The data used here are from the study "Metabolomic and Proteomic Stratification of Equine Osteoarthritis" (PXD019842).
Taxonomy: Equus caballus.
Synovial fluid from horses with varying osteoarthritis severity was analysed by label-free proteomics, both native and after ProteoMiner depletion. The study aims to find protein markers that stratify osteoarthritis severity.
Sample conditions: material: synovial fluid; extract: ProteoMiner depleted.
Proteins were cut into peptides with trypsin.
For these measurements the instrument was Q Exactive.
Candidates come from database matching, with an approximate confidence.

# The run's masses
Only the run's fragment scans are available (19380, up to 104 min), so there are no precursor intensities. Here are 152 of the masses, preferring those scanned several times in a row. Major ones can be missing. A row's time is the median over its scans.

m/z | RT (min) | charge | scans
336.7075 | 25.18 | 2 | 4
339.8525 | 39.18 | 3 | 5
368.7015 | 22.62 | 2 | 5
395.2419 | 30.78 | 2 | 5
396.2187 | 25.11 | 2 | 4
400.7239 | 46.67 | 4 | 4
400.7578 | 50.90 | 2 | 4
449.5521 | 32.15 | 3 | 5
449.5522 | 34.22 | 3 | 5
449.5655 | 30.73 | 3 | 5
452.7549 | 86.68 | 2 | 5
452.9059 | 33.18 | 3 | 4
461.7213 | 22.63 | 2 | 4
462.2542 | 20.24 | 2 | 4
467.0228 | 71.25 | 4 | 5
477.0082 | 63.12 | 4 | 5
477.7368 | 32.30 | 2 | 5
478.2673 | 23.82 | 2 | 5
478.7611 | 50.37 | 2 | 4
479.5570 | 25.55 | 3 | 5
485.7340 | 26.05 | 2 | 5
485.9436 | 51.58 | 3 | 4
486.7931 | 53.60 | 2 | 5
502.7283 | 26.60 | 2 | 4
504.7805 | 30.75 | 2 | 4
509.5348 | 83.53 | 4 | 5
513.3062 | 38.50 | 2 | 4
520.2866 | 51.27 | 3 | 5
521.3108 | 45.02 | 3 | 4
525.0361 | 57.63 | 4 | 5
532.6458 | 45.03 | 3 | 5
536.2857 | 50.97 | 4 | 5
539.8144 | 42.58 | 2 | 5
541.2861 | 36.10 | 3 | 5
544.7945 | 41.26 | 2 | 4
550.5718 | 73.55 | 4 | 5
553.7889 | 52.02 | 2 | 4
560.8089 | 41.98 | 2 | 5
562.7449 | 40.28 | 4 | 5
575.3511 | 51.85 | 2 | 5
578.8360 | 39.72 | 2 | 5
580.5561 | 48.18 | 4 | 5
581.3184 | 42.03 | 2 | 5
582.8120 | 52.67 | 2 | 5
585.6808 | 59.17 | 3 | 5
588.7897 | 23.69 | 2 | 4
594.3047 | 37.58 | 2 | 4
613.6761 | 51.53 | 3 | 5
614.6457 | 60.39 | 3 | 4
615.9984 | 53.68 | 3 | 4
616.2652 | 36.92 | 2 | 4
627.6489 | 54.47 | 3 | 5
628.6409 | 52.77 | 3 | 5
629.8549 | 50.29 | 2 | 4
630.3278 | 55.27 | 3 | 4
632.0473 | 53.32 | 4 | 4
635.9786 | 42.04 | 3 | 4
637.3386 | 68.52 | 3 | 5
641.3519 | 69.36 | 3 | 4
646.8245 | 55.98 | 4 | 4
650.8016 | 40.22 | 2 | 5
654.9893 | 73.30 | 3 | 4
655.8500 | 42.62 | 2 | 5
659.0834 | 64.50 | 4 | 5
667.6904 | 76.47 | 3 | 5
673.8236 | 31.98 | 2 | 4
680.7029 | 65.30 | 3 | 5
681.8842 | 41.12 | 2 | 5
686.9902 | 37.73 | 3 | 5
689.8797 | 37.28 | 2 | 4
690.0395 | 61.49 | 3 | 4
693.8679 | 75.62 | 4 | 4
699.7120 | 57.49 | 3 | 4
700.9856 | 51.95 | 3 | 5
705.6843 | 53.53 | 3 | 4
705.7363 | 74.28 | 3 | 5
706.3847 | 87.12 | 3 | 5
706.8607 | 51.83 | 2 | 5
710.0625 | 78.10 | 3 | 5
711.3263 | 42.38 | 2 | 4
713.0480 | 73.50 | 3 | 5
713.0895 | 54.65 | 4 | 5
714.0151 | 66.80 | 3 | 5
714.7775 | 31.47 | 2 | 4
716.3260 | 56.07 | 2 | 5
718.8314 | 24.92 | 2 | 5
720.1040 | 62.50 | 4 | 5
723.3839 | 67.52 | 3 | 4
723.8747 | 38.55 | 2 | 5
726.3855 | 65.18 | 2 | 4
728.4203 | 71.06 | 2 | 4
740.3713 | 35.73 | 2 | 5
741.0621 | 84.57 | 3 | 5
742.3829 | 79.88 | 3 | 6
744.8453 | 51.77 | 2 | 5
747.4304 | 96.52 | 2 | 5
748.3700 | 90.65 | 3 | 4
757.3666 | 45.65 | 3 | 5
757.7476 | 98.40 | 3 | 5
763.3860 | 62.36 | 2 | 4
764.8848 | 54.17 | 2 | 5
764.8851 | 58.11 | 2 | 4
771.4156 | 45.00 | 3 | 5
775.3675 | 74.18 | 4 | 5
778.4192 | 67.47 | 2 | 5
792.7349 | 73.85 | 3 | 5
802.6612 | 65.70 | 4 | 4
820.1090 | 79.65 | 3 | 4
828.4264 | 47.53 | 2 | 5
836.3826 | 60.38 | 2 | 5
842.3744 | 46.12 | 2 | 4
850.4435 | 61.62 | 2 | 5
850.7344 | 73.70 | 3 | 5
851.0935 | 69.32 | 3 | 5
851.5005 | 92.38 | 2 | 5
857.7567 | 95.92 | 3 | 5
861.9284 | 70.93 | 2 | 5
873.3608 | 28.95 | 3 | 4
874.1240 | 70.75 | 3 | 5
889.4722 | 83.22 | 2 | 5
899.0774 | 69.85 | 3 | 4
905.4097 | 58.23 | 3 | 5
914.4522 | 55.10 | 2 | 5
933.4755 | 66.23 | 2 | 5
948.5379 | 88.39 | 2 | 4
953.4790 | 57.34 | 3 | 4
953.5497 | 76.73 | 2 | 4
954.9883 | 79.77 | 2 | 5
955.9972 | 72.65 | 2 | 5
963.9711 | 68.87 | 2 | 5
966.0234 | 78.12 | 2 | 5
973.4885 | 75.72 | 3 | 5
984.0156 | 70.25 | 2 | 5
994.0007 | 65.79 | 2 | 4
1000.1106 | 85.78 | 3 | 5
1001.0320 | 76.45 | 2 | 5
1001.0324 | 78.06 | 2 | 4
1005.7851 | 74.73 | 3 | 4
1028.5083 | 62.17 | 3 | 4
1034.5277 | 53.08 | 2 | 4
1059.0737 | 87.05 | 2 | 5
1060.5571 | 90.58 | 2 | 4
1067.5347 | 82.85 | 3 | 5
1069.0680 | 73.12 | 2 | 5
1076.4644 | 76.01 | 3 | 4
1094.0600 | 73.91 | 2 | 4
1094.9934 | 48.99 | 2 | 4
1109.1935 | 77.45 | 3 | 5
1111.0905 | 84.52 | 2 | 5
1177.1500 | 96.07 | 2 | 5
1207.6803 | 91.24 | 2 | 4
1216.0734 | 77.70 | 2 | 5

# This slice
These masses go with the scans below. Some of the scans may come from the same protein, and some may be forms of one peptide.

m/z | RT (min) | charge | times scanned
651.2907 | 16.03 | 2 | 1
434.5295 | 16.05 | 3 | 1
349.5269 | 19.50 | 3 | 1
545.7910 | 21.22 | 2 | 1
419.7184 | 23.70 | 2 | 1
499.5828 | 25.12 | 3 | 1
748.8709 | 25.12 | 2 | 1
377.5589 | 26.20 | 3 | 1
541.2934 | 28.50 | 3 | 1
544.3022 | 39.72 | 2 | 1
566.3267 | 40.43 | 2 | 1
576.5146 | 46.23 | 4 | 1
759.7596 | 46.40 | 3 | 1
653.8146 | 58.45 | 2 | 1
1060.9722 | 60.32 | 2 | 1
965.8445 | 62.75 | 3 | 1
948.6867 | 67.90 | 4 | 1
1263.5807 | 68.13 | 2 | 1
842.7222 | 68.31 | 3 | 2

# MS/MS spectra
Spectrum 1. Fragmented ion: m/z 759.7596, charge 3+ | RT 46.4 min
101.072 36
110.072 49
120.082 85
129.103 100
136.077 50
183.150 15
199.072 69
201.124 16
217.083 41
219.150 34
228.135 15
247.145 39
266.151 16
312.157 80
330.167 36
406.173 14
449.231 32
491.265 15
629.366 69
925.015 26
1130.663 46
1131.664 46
Best candidate: ESLVFVQTDKPIYKPGQTVK 90%
Fragment matches:
101.072 36 Imm-Q
110.072 49 ?
120.082 85 Imm-F
129.103 100 y1-H2O
136.077 50 Imm-Y
183.150 15 ?
199.072 69 b2-H2O
201.124 16 SL internal
217.083 41 b2
219.150 34 VF-CO internal
228.135 15 VQ internal
247.145 39 VF internal
266.151 16 ?
312.157 80 b3-H2O
330.167 36 b3
406.173 14 ?
449.231 32 ?
491.265 15 ?
629.366 69 y6
925.015 26 y16^2
1130.663 46 y10
1131.664 46 y10 isotope

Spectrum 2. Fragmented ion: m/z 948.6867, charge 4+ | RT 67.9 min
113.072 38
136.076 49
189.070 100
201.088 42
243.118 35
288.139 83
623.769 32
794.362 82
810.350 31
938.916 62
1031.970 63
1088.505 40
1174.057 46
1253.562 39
Best candidate: GMVVDENC(cam)NNLAEAVISVSGINHDVTSGDHGDYFR 60%; else other 40%
Fragment matches:
113.072 38 ?
136.076 49 Imm-Y
189.070 100 b2
201.088 42 AE internal
243.118 35 ?
288.139 83 b3
623.769 32 ?
794.362 82 y6
810.350 31 y14^2
938.916 62 y17^2
1031.970 63 y19^2
1088.505 40 y20^2
1174.057 46 ?
1253.562 39 y11

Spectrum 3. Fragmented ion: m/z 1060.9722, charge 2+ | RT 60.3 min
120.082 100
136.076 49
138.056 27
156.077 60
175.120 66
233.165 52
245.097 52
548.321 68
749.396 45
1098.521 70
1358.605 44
Best candidate: FLGSNDEEMSFDNSPYIR 90%
Fragment matches:
120.082 100 Imm-F
136.076 49 Imm-Y
138.056 27 ?
156.077 60 ?
175.120 66 y1
233.165 52 a2
245.097 52 ?
548.321 68 y4
749.396 45 y6
1098.521 70 y9
1358.605 44 y11

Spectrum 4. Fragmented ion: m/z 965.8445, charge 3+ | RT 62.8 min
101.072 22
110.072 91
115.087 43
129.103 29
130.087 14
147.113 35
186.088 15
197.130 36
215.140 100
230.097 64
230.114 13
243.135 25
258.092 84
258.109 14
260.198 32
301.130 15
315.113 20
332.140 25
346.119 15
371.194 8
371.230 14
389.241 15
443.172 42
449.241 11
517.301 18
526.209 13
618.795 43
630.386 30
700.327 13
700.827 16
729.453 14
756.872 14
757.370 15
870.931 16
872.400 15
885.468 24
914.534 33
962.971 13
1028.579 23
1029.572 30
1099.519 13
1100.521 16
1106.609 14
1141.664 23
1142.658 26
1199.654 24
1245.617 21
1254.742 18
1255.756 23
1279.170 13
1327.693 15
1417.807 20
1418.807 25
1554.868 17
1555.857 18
Best candidate: ELPC(cam)GQTQTVQVHYILNGQVLQELK 99%
Fragment matches:
101.072 22 Imm-Q
110.072 91 Imm-H
115.087 43 ?
129.103 29 y1-H2O
130.087 14 y1-NH3
147.113 35 y1
186.088 15 ?
197.130 36 ?
215.140 100 a2
230.097 64 ?
230.114 13 ?
243.135 25 b2
258.092 84 ?
258.109 14 ?
260.198 32 y2
301.130 15 ?
315.113 20 PC(cam)G internal
332.140 25 ?
346.119 15 C(cam)GQ internal
371.194 8 LQE internal
371.230 14 y3-H2O
389.241 15 y3
443.172 42 PC(cam)GQ internal
449.241 11 ?
517.301 18 y4
526.209 13 ?
618.795 43 ?
630.386 30 y5
700.327 13 ?
700.827 16 ?
729.453 14 y6
756.872 14 ?
757.370 15 ?
870.931 16 ?
872.400 15 ?
885.468 24 ?
914.534 33 y8
962.971 13 ?
1028.579 23 y9
1029.572 30 ?
1099.519 13 ?
1100.521 16 ?
1106.609 14 ?
1141.664 23 y10
1142.658 26 y10 isotope
1199.654 24 ?
1245.617 21 ?
1254.742 18 y11
1255.756 23 y11 isotope
1279.170 13 ?
1327.693 15 ?
1417.807 20 y12
1418.807 25 y12 isotope
1554.868 17 y13
1555.857 18 ?

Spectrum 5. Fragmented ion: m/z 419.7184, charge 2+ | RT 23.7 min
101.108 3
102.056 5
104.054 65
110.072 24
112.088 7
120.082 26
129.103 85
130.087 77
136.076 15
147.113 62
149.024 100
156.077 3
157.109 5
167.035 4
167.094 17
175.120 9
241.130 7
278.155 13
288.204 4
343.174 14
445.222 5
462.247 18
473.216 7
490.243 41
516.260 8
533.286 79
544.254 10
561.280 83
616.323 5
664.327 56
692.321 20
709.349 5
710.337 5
Best candidate: REGFAMK 95%
Fragment matches:
101.108 3 Imm-K
102.056 5 Imm-E
104.054 65 Imm-M
110.072 24 ?
112.088 7 Imm-R-NH3
120.082 26 Imm-F
129.103 85 y1-H2O
130.087 77 y1-NH3
136.076 15 ?
147.113 62 y1
149.024 100 ?
156.077 3 ?
157.109 5 ?
167.035 4 ?
167.094 17 ?
175.120 9 ?
241.130 7 ?
278.155 13 y2
288.204 4 ?
343.174 14 b3
445.222 5 ?
462.247 18 a4
473.216 7 b4-NH3
490.243 41 b4
516.260 8 ?
533.286 79 a5
544.254 10 b5-NH3
561.280 83 b5
616.323 5 ?
664.327 56 a6
692.321 20 b6
709.349 5 ?
710.337 5 ?

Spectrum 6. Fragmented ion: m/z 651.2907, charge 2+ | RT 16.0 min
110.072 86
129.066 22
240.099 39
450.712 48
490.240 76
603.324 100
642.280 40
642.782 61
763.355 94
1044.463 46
Best candidate: EQGSHC(cam)ISGNGR 90%
Fragment matches:
110.072 86 Imm-H
129.066 22 ?
240.099 39 b2-H2O
450.712 48 y8^2
490.240 76 y5
603.324 100 y6
642.280 40 precursor-H2O^2
642.782 61 precursor-NH3^2
763.355 94 y7
1044.463 46 y10

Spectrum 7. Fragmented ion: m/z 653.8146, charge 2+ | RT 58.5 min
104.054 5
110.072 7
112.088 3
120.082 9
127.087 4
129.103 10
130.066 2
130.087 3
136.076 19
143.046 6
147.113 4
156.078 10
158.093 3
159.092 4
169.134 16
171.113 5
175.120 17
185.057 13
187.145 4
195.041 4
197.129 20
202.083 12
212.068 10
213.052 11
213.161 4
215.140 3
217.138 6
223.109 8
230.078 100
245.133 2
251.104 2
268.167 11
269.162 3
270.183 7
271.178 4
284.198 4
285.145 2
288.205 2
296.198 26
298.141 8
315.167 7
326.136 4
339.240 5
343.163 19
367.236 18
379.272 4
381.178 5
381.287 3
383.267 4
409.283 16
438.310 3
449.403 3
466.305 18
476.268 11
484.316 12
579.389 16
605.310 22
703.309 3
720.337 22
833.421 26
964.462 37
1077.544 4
Best candidate: DNIMLDEGMLR 99%
Fragment matches:
104.054 5 Imm-M
110.072 7 ?
112.088 3 Imm-R-NH3
120.082 9 ?
127.087 4 ?
129.103 10 ?
130.066 2 ?
130.087 3 ?
136.076 19 ?
143.046 6 ?
147.113 4 ?
156.078 10 ?
158.093 3 y1-NH3
159.092 4 ?
169.134 16 ?
171.113 5 ?
175.120 17 y1
185.057 13 ?
187.145 4 ?
195.041 4 ?
197.129 20 ?
202.083 12 a2
212.068 10 b2-H2O
213.052 11 b2-NH3
213.161 4 ?
215.140 3 ?
217.138 6 IM-CO internal
223.109 8 ?
230.078 100 b2
245.133 2 IM internal
251.104 2 ?
268.167 11 ?
269.162 3 ?
270.183 7 ?
271.178 4 y2-NH3
284.198 4 ?
285.145 2 ?
288.205 2 y2
296.198 26 ?
298.141 8 ?
315.167 7 a3
326.136 4 b3-NH3
339.240 5 ?
343.163 19 b3
367.236 18 ?
379.272 4 ?
381.178 5 ?
381.287 3 ?
383.267 4 ?
409.283 16 ?
438.310 3 ?
449.403 3 ?
466.305 18 ?
476.268 11 y4
484.316 12 ?
579.389 16 ?
605.310 22 y5
703.309 3 y6-NH3
720.337 22 y6
833.421 26 y7
964.462 37 y8
1077.544 4 y9

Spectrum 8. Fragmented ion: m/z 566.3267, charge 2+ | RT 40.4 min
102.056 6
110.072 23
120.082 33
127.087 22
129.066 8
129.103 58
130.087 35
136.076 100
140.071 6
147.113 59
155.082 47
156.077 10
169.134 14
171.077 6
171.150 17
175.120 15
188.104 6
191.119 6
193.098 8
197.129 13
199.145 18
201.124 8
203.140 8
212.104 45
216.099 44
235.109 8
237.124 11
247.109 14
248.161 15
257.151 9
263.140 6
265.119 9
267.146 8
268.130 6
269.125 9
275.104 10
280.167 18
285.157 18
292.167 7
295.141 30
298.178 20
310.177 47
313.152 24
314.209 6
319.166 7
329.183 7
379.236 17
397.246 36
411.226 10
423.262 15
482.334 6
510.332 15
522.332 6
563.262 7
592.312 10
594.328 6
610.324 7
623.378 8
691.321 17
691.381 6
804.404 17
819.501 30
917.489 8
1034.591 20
Best candidate: PGGTPVTVIYK 99%
Fragment matches:
102.056 6 ?
110.072 23 ?
120.082 33 ?
127.087 22 a2
129.066 8 ?
129.103 58 y1-H2O
130.087 35 y1-NH3
136.076 100 Imm-Y
140.071 6 ?
147.113 59 y1
155.082 47 b2
156.077 10 ?
169.134 14 PV-CO internal
171.077 6 ?
171.150 17 ?
175.120 15 ?
188.104 6 ?
191.119 6 ?
193.098 8 ?
197.129 13 PV internal
199.145 18 ?
201.124 8 VT internal
203.140 8 ?
212.104 45 b3
216.099 44 GGT internal
235.109 8 ?
237.124 11 ?
247.109 14 ?
248.161 15 ?
257.151 9 ?
263.140 6 ?
265.119 9 ?
267.146 8 ?
268.130 6 ?
269.125 9 ?
275.104 10 ?
280.167 18 TPV-H2O internal
285.157 18 a4
292.167 7 y2-H2O
295.141 30 b4-H2O
298.178 20 TPV internal
310.177 47 y2
313.152 24 b4
314.209 6 TVI internal
319.166 7 ?
329.183 7 ?
379.236 17 ?
397.246 36 PVTV internal
411.226 10 ?
423.262 15 y3
482.334 6 ?
510.332 15 PVTVI internal
522.332 6 y4
563.262 7 ?
592.312 10 b7-H2O
594.328 6 ?
610.324 7 b7
623.378 8 y5
691.321 17 ?
691.381 6 b8-H2O
804.404 17 ?
819.501 30 y7
917.489 8 ?
1034.591 20 y10

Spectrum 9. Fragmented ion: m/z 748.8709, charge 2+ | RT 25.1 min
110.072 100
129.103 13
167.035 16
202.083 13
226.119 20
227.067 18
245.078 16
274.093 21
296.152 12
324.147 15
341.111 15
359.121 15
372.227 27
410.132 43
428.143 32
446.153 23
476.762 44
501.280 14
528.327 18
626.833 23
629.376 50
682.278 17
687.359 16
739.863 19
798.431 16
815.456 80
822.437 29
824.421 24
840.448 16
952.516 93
Best candidate: EDNSVHWTRPQK 99%
Fragment matches:
110.072 100 Imm-H
129.103 13 y1-H2O
167.035 16 ?
202.083 13 NS internal
226.119 20 PQ internal
227.067 18 b2-H2O
245.078 16 b2
274.093 21 ?
296.152 12 HW-CO internal
324.147 15 HW internal
341.111 15 b3-H2O
359.121 15 b3
372.227 27 y3
410.132 43 ?
428.143 32 b4-H2O
446.153 23 b4
476.762 44 y7^2
501.280 14 ?
528.327 18 y4
626.833 23 y10^2
629.376 50 y5
682.278 17 b6
687.359 16 ?
739.863 19 precursor-H2O^2
798.431 16 y6-NH3
815.456 80 y6
822.437 29 ?
824.421 24 ?
840.448 16 ?
952.516 93 y7

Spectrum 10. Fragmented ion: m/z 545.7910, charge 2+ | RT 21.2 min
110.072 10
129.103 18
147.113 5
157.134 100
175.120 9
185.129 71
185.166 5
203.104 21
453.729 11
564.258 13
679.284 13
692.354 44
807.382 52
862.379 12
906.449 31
Best candidate: ALVDGC(cam)ATRK 90%
Fragment matches:
110.072 10 ?
129.103 18 y1-H2O
147.113 5 y1
157.134 100 a2
175.120 9 ?
185.129 71 b2
185.166 5 ?
203.104 21 ?
453.729 11 y8^2
564.258 13 ?
679.284 13 ?
692.354 44 y6
807.382 52 y7
862.379 12 ?
906.449 31 y8

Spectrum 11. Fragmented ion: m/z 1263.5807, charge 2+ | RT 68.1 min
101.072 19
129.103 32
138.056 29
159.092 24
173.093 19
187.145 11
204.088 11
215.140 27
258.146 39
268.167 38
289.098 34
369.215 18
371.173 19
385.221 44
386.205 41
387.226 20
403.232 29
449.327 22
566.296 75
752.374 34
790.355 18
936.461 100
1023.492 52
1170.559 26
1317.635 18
Best candidate: ATLTC(cam)QGSNFEFFSPSWYQQK 90%
Fragment matches:
101.072 19 Imm-Q
129.103 32 y1-H2O
138.056 29 ?
159.092 24 Imm-W
173.093 19 b2
187.145 11 TL-CO internal
204.088 11 ?
215.140 27 TL internal
258.146 39 y2-NH3
268.167 38 b3-H2O
289.098 34 C(cam)Q internal
369.215 18 b4-H2O
371.173 19 PSW internal
385.221 44 y3-H2O
386.205 41 y3-NH3
387.226 20 b4
403.232 29 y3
449.327 22 ?
566.296 75 y4
752.374 34 y5
790.355 18 PSWYQQ internal
936.461 100 y7
1023.492 52 y8
1170.559 26 y9
1317.635 18 y10

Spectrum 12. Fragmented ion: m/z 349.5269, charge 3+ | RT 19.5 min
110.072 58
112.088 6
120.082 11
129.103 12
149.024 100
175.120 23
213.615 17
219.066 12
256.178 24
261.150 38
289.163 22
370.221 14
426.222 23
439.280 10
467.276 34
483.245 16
Best candidate: RVPNPGHGGR 99%
Fragment matches:
110.072 58 Imm-H
112.088 6 Imm-R-NH3
120.082 11 b2-NH3^2
129.103 12 ?
149.024 100 ?
175.120 23 y1
213.615 17 y4^2
219.066 12 ?
256.178 24 b2
261.150 38 ?
289.163 22 y3
370.221 14 ?
426.222 23 y4
439.280 10 a4
467.276 34 b4
483.245 16 y5

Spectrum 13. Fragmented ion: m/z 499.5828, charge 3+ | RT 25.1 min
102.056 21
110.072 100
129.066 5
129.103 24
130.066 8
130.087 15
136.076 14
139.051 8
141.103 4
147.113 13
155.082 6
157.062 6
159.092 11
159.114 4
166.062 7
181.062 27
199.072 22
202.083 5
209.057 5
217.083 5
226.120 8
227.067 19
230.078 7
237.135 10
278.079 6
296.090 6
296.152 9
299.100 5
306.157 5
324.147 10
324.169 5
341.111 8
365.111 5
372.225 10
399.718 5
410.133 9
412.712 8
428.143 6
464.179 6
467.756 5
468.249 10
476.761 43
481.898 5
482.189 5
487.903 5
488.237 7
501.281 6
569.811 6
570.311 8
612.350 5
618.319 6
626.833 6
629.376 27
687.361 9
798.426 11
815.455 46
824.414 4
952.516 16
Same neutral mass as scan 9, at another charge and at about the same time. Shared peaks include that scan's y3, y5, y6, y7, y7^2 and y10^2.
Best candidate: EDNSVHWTRPQK 99%
Fragment matches:
102.056 21 a1
110.072 100 Imm-H
129.066 5 ?
129.103 24 y1-H2O
130.066 8 ?
130.087 15 y1-NH3
136.076 14 ?
139.051 8 ?
141.103 4 ?
147.113 13 y1
155.082 6 ?
157.062 6 ?
159.092 11 Imm-W
159.114 4 ?
166.062 7 ?
181.062 27 ?
199.072 22 ?
202.083 5 NS internal
209.057 5 ?
217.083 5 a2
226.120 8 PQ internal
227.067 19 b2-H2O
230.078 7 DN internal
237.135 10 VH internal
278.079 6 ?
296.090 6 ?
296.152 9 HW-CO internal
299.100 5 ?
306.157 5 SVH-H2O internal
324.147 10 HW internal
324.169 5 SVH internal
341.111 8 b3-H2O
365.111 5 ?
372.225 10 y3
399.718 5 y6-NH3^2
410.133 9 ?
412.712 8 ?
428.143 6 b4-H2O
464.179 6 ?
467.756 5 y7-H2O^2
468.249 10 y7-NH3^2
476.761 43 y7^2
481.898 5 ?
482.189 5 ?
487.903 5 ?
488.237 7 ?
501.281 6 ?
569.811 6 y9^2
570.311 8 y9^2 isotope
612.350 5 y5-NH3
618.319 6 y10-NH3^2
626.833 6 y10^2
629.376 27 y5
687.361 9 ?
798.426 11 y6-NH3
815.455 46 y6
824.414 4 ?
952.516 16 y7

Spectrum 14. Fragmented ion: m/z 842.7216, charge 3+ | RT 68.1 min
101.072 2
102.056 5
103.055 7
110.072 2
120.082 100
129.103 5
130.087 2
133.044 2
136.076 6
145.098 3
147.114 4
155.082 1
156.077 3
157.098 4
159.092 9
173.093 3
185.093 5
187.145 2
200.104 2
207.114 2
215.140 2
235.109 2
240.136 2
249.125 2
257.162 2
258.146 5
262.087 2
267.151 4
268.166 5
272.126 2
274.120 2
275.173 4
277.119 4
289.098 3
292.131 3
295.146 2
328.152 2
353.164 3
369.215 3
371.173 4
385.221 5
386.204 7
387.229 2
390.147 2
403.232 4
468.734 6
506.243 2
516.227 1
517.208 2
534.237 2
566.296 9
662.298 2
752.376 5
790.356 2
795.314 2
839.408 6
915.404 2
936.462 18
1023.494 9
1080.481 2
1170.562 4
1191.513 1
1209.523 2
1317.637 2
The same neutral mass as scan 11, in a different charge state and at about the same time. Shared peaks include that scan's b4, y3, y4, y5, y7, y8, y9 and y10.
Best candidate: ATLTC(cam)QGSNFEFFSPSWYQQK 99%
Fragment matches:
101.072 2 Imm-Q
102.056 5 Imm-E
103.055 7 ?
110.072 2 ?
120.082 100 Imm-F
129.103 5 y1-H2O
130.087 2 y1-NH3
133.044 2 Imm-C(cam)
136.076 6 Imm-Y
145.098 3 a2
147.114 4 y1
155.082 1 b2-H2O
156.077 3 ?
157.098 4 SP-CO internal
159.092 9 Imm-W
173.093 3 b2
185.093 5 SP internal
187.145 2 TL-CO internal
200.104 2 ?
207.114 2 FS-CO internal
215.140 2 TL internal
235.109 2 FS internal
240.136 2 ?
249.125 2 FE-CO internal
257.162 2 y2-H2O
258.146 5 y2-NH3
262.087 2 TC(cam) internal
267.151 4 FF-CO internal
268.166 5 b3-H2O
272.126 2 SPS internal
274.120 2 SW internal
275.173 4 y2
277.119 4 FE internal
289.098 3 C(cam)Q internal
292.131 3 YQ internal
295.146 2 FF internal
328.152 2 ?
353.164 3 PSW-H2O internal
369.215 3 b4-H2O
371.173 4 PSW internal
385.221 5 y3-H2O
386.204 7 y3-NH3
387.229 2 b4
390.147 2 TC(cam)Q internal
403.232 4 y3
468.734 6 y7^2
506.243 2 ?
516.227 1 ?
517.208 2 ?
534.237 2 PSWY internal
566.296 9 y4
662.298 2 PSWYQ internal
752.376 5 y5
790.356 2 PSWYQQ internal
795.314 2 ?
839.408 6 y6
915.404 2 b9-H2O
936.462 18 y7
1023.494 9 y8
1080.481 2 b10
1170.562 4 y9
1191.513 1 b11-H2O
1209.523 2 b11
1317.637 2 y10

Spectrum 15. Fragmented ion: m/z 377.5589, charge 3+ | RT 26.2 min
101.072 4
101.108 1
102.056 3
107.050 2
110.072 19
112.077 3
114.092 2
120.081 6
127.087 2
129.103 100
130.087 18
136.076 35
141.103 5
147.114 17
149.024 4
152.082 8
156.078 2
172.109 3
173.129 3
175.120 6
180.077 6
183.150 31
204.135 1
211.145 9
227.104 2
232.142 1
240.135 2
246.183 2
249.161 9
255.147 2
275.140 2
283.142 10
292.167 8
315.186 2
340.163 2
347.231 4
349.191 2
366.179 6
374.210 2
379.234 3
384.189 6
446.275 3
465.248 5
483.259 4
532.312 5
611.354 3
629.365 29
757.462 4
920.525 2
Best candidate: PIYKPGQTVK 99%
Fragment matches:
101.072 4 Imm-Q
101.108 1 Imm-K
102.056 3 ?
107.050 2 ?
110.072 19 ?
112.077 3 ?
114.092 2 ?
120.081 6 ?
127.087 2 ?
129.103 100 y1-H2O
130.087 18 y1-NH3
136.076 35 Imm-Y
141.103 5 ?
147.114 17 y1
149.024 4 ?
152.082 8 ?
156.078 2 ?
172.109 3 ?
173.129 3 ?
175.120 6 ?
180.077 6 ?
183.150 31 a2
204.135 1 ?
211.145 9 b2
227.104 2 ?
232.142 1 ?
240.135 2 ?
246.183 2 y2
249.161 9 ?
255.147 2 ?
275.140 2 ?
283.142 10 PGQ internal
292.167 8 YK internal
315.186 2 y6^2
340.163 2 ?
347.231 4 y3
349.191 2 ?
366.179 6 ?
374.210 2 b3
379.234 3 y7^2
384.189 6 PGQT internal
446.275 3 ?
465.248 5 ?
483.259 4 PGQTV internal
532.312 5 y5
611.354 3 y6-H2O
629.365 29 y6
757.462 4 y7
920.525 2 y8

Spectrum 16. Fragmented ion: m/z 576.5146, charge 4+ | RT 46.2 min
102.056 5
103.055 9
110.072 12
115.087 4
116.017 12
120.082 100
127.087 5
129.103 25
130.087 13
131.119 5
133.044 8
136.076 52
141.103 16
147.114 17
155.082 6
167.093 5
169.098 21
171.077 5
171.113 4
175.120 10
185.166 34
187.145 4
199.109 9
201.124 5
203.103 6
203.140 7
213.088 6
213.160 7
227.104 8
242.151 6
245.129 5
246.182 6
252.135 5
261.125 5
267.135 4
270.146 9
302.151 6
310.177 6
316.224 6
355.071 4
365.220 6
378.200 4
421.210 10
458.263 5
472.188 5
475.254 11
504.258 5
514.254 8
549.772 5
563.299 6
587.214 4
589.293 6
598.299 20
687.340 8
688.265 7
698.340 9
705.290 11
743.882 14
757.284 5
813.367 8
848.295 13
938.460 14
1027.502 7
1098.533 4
Best candidate: TPVC(cam)DDC(cam)IFPATIDH(cam)GHYK 55%; else TPVC(cam)DDC(cam)IFPATIDHGH(cam)YK 20%; else other 25%
The doubt is over which residue is modified.
Fragment matches (top candidate):
102.056 5 ?
103.055 9 ?
110.072 12 Imm-H
115.087 4 ?
116.017 12 ?
120.082 100 Imm-F
127.087 5 ?
129.103 25 y1-H2O
130.087 13 y1-NH3
131.119 5 ?
133.044 8 Imm-C(cam)
136.076 52 Imm-Y
141.103 16 PA-CO internal
147.114 17 y1
155.082 6 ?
167.093 5 ?
169.098 21 PA internal
171.077 5 ?
171.113 4 a2
175.120 10 ?
185.166 34 ?
187.145 4 ?
199.109 9 b2
201.124 5 ?
203.103 6 ?
203.140 7 ?
213.088 6 ?
213.160 7 ?
227.104 8 ?
242.151 6 ?
245.129 5 FP internal
246.182 6 ?
252.135 5 PAT-H2O internal
261.125 5 ?
267.135 4 ?
270.146 9 PAT internal
302.151 6 ?
310.177 6 y2
316.224 6 ?
355.071 4 ?
365.220 6 ?
378.200 4 ?
421.210 10 ?
458.263 5 ?
472.188 5 PVC(cam)D internal
475.254 11 ?
504.258 5 y4
514.254 8 y8^2
549.772 5 y9^2
563.299 6 ?
587.214 4 PVC(cam)DD internal
589.293 6 y10-H2O^2
598.299 20 y10^2
687.340 8 ?
688.265 7 b6
698.340 9 y5
705.290 11 ?
743.882 14 ?
757.284 5 ?
813.367 8 y6
848.295 13 b7
938.460 14 ?
1027.502 7 y8
1098.533 4 y9

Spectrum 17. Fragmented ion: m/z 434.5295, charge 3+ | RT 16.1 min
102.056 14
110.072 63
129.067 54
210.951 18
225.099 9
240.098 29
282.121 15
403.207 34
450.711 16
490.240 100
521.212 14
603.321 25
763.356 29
Same neutral mass as scan 6, at another charge and at about the same time. Shared peaks include that scan's y5, y6, y7 and y8^2.
Best candidate: EQGSHC(cam)ISGNGR 90%
Fragment matches:
102.056 14 a1
110.072 63 Imm-H
129.067 54 ?
210.951 18 ?
225.099 9 SH internal
240.098 29 b2-H2O
282.121 15 GSH internal
403.207 34 y4
450.711 16 y8^2
490.240 100 y5
521.212 14 b5-H2O
603.321 25 y6
763.356 29 y7

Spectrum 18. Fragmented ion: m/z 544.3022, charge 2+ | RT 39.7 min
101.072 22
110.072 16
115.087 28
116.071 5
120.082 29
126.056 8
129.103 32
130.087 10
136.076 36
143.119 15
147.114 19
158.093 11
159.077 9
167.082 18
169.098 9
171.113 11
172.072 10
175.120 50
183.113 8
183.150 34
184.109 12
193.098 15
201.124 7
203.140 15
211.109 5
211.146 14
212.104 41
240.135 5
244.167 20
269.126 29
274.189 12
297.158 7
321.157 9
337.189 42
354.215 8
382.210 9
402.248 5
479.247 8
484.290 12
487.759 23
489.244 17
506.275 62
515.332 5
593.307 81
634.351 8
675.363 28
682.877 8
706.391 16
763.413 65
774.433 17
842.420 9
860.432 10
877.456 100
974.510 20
Best candidate: LPNGLSPAYR 99%
Fragment matches:
101.072 22 ?
110.072 16 ?
115.087 28 ?
116.071 5 ?
120.082 29 ?
126.056 8 ?
129.103 32 ?
130.087 10 ?
136.076 36 Imm-Y
143.119 15 GL-CO internal
147.114 19 ?
158.093 11 y1-NH3
159.077 9 ?
167.082 18 ?
169.098 9 PA internal
171.113 11 GL internal
172.072 10 NG internal
175.120 50 y1
183.113 8 LS-H2O internal
183.150 34 a2
184.109 12 PN-CO internal
193.098 15 ?
201.124 7 LS internal
203.140 15 ?
211.109 5 ?
211.146 14 b2
212.104 41 PN internal
240.135 5 ?
244.167 20 ?
269.126 29 PNG internal
274.189 12 ?
297.158 7 y5^2
321.157 9 y2-NH3
337.189 42 ?
354.215 8 a4
382.210 9 b4
402.248 5 ?
479.247 8 y9-NH3^2
484.290 12 ?
487.759 23 y9^2
489.244 17 y4-NH3
506.275 62 y4
515.332 5 ?
593.307 81 y5
634.351 8 ?
675.363 28 ?
682.877 8 ?
706.391 16 y6
763.413 65 y7
774.433 17 ?
842.420 9 ?
860.432 10 y8-NH3
877.456 100 y8
974.510 20 y9

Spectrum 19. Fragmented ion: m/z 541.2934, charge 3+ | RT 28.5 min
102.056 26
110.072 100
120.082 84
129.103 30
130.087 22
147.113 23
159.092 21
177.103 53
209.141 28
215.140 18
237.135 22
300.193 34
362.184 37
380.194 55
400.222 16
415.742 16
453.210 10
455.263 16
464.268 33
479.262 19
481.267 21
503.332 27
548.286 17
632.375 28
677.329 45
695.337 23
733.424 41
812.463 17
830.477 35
Best candidate: EIHVSEPPTETVRK 99%
Fragment matches:
102.056 26 a1
110.072 100 Imm-H
120.082 84 ?
129.103 30 y1-H2O
130.087 22 y1-NH3
147.113 23 y1
159.092 21 ?
177.103 53 ?
209.141 28 HV-CO internal
215.140 18 a2
237.135 22 HV internal
300.193 34 ?
362.184 37 b3-H2O
380.194 55 b3
400.222 16 ?
415.742 16 y7^2
453.210 10 HVSE internal
455.263 16 y8-H2O^2
464.268 33 y8^2
479.262 19 b4
481.267 21 ?
503.332 27 y4
548.286 17 b5-H2O
632.375 28 y5
677.329 45 b6-H2O
695.337 23 b6
733.424 41 y6
812.463 17 y7-H2O
830.477 35 y7

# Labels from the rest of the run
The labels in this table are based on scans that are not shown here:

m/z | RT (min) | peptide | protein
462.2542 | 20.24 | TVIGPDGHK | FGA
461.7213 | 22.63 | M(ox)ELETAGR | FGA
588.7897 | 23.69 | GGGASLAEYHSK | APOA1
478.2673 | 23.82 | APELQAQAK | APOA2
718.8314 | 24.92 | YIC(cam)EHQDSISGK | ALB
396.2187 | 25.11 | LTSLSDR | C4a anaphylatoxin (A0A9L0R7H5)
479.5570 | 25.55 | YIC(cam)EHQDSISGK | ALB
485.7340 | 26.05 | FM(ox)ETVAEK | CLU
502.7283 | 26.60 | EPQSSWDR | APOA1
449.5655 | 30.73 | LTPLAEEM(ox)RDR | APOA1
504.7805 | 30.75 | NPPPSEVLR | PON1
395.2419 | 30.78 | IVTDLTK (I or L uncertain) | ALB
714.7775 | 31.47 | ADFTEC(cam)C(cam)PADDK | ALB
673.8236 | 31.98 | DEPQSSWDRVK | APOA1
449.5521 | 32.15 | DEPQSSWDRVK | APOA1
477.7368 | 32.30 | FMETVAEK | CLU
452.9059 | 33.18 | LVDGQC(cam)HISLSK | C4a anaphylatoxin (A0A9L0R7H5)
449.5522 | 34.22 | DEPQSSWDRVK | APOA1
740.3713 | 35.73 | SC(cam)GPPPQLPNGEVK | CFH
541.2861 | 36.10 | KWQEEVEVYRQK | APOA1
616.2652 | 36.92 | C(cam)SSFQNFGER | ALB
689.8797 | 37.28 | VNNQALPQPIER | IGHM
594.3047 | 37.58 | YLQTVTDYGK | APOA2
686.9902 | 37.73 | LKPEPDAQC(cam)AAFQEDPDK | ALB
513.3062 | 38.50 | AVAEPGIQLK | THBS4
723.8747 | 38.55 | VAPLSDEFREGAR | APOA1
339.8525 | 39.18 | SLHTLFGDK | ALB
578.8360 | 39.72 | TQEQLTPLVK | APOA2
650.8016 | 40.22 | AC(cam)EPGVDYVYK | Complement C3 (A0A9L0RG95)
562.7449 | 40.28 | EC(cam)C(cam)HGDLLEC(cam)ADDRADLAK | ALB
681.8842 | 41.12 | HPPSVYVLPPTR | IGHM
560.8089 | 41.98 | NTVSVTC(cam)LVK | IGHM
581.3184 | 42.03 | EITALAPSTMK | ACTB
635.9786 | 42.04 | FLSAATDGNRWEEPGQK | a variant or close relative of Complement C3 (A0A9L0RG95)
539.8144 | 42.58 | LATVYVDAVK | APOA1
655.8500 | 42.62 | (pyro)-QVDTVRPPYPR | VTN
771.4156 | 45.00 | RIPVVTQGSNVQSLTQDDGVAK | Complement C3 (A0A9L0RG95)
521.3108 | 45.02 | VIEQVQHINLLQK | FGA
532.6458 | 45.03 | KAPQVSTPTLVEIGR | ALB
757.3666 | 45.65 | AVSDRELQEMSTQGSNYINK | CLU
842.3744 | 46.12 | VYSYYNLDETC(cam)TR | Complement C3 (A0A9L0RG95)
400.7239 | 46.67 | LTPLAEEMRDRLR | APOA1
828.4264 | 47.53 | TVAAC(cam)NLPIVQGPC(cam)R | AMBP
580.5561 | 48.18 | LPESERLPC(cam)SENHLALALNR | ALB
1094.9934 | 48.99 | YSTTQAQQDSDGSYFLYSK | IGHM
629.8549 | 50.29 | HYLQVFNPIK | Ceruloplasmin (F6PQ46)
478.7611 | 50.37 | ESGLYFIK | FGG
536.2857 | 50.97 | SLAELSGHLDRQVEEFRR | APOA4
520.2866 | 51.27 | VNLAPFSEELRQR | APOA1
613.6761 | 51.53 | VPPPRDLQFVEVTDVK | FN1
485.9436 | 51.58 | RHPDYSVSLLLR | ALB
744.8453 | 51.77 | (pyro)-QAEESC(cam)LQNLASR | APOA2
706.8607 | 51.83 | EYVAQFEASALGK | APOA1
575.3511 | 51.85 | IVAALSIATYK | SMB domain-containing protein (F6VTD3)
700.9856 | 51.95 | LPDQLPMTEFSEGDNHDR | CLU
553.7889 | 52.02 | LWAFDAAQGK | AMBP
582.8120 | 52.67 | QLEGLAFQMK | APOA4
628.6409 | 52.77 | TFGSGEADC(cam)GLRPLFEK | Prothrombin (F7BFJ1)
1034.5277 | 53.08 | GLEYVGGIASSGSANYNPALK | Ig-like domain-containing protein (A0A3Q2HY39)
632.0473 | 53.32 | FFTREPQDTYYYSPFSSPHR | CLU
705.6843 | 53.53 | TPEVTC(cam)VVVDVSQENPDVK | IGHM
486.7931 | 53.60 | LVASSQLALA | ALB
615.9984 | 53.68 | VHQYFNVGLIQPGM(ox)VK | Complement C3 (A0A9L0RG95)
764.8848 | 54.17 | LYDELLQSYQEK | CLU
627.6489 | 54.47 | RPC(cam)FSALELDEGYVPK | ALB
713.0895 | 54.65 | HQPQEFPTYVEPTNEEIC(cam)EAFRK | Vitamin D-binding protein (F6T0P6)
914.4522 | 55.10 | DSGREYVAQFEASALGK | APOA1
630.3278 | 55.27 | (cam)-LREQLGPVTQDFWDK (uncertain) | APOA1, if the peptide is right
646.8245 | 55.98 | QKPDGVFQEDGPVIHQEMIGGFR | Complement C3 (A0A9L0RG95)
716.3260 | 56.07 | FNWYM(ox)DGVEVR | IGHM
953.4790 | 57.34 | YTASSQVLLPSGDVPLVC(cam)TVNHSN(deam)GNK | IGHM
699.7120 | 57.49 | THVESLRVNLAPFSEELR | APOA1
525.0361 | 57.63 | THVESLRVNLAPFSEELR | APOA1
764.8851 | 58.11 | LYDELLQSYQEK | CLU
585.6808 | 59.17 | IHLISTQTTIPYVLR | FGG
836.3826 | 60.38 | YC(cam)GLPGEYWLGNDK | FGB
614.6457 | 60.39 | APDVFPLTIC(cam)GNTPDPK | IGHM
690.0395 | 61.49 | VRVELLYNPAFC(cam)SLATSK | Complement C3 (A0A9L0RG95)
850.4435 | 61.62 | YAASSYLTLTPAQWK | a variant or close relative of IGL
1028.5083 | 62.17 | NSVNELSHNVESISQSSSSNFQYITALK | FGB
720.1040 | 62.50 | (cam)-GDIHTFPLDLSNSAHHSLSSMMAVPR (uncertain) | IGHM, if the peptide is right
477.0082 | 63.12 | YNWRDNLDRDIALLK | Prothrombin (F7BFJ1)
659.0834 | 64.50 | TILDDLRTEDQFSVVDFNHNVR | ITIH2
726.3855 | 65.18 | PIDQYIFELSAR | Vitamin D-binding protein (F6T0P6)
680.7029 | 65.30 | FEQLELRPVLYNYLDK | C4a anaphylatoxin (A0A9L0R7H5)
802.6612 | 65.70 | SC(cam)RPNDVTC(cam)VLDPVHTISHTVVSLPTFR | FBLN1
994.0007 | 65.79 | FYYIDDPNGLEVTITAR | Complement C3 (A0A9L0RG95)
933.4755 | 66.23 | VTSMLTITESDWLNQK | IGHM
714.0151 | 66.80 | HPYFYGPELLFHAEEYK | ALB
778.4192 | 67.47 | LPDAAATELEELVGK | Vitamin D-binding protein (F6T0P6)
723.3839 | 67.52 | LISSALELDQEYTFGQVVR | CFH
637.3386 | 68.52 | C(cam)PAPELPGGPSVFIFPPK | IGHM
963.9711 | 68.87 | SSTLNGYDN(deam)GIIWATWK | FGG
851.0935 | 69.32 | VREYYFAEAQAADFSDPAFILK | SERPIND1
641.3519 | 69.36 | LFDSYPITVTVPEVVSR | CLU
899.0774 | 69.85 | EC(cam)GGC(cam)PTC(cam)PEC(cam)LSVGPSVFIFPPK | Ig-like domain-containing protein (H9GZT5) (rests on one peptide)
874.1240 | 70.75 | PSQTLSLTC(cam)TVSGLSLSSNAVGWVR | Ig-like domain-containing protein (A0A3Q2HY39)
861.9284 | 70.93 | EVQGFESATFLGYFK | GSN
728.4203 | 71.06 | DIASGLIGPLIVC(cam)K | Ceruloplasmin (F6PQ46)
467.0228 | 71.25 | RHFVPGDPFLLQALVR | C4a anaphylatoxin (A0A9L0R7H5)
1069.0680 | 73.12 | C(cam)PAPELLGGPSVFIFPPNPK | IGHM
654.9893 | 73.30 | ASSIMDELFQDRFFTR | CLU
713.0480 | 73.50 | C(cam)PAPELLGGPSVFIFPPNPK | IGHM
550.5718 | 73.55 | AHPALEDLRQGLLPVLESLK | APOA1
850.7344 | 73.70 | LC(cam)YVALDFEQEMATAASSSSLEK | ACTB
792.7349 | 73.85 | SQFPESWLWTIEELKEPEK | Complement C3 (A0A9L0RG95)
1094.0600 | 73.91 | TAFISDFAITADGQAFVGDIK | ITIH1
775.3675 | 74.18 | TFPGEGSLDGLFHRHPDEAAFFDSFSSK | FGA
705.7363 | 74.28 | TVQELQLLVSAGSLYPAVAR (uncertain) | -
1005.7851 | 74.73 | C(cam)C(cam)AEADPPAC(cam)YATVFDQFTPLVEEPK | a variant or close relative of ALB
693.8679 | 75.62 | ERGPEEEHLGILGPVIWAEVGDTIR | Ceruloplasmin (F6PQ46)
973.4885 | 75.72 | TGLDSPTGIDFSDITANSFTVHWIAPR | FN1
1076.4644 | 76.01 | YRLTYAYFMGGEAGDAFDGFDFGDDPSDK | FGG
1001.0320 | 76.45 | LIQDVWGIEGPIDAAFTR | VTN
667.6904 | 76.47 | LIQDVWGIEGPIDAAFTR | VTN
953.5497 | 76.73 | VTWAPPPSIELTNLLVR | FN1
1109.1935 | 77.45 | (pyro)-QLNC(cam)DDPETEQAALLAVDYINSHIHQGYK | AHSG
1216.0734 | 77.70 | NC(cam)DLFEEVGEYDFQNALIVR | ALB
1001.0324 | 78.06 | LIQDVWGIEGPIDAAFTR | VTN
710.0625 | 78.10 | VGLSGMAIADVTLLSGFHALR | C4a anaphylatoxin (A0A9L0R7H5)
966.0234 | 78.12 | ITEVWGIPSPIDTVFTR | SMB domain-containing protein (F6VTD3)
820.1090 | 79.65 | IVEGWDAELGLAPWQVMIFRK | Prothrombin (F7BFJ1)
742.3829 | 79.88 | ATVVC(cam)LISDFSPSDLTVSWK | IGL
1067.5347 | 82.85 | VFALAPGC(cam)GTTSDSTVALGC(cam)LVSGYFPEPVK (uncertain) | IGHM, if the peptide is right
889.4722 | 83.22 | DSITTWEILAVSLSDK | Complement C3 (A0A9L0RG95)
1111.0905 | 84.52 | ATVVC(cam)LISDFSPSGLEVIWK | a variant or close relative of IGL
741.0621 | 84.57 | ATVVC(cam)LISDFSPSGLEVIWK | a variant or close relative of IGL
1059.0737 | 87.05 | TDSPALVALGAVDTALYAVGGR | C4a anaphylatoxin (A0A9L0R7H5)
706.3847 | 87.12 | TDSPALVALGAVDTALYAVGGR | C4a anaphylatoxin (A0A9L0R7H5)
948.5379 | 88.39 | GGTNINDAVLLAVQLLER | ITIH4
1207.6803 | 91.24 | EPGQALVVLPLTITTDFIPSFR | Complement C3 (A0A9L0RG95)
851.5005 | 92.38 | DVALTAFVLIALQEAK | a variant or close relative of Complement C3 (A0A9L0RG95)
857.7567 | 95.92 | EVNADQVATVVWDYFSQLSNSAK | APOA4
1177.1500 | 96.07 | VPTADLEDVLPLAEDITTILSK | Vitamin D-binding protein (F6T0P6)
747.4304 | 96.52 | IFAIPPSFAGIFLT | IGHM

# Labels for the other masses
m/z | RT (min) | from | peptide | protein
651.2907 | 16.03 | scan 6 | EQGSHC(cam)ISGNGR | A2M
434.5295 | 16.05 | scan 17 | EQGSHC(cam)ISGNGR | A2M
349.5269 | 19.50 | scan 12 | RVPNPGHGGR | CPN1
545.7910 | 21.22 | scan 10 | ALVDGC(cam)ATRK | COL5A1
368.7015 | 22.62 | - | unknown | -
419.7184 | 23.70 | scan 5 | REGFAMK | A2M
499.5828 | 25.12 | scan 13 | EDNSVHWTRPQK | A2M
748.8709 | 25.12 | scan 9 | EDNSVHWTRPQK | A2M
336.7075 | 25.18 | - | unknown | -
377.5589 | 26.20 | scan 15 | PIYKPGQTVK | A2M
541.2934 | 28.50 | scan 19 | EIHVSEPPTETVRK | A2M
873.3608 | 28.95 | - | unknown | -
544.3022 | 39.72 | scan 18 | LPNGLSPAYR | AHSG
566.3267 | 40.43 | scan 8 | PGGTPVTVIYK | IGL
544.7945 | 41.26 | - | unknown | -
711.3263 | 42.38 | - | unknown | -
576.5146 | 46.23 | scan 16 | TPVC(cam)DDC(cam)IFPATIDH(cam)GHYK (uncertain) | C4BPA, if the peptide is right
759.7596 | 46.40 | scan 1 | ESLVFVQTDKPIYKPGQTVK | A2M
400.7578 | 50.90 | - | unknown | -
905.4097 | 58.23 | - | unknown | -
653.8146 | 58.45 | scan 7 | DNIMLDEGMLR | C8A
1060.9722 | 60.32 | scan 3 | FLGSNDEEMSFDNSPYIR | COL5A1
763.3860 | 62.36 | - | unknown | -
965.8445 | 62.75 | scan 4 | ELPC(cam)GQTQTVQVHYILNGQVLQELK | A2M
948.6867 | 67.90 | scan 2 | GMVVDENC(cam)NNLAEAVISVSGINHDVTSGDHGDYFR (uncertain) | CPN1, if the peptide is right
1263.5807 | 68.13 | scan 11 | ATLTC(cam)QGSNFEFFSPSWYQQK | IGL
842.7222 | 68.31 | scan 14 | ATLTC(cam)QGSNFEFFSPSWYQQK | IGL
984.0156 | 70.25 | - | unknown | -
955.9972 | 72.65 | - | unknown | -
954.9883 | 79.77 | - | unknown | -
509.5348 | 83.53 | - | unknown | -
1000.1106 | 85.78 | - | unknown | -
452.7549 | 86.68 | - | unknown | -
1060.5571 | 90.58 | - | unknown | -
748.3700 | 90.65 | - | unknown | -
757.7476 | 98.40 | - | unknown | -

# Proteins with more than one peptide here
- Scans 1, 4, 5, 6, 9, 13, 15, 17 and 19: 7 peptides of Alpha-2-macroglobulin (A2M, F6RI47). These scans cover residues 126-145, 313-319, 467-491, 723-736, 845-856 and 1180-1191 of its 1476 residues.
- Scans 3 and 10: 2 peptides of Collagen type V alpha 1 chain (COL5A1, A0A5F5PRZ7). These scans cover residues 1771-1798 of its 1843 residues.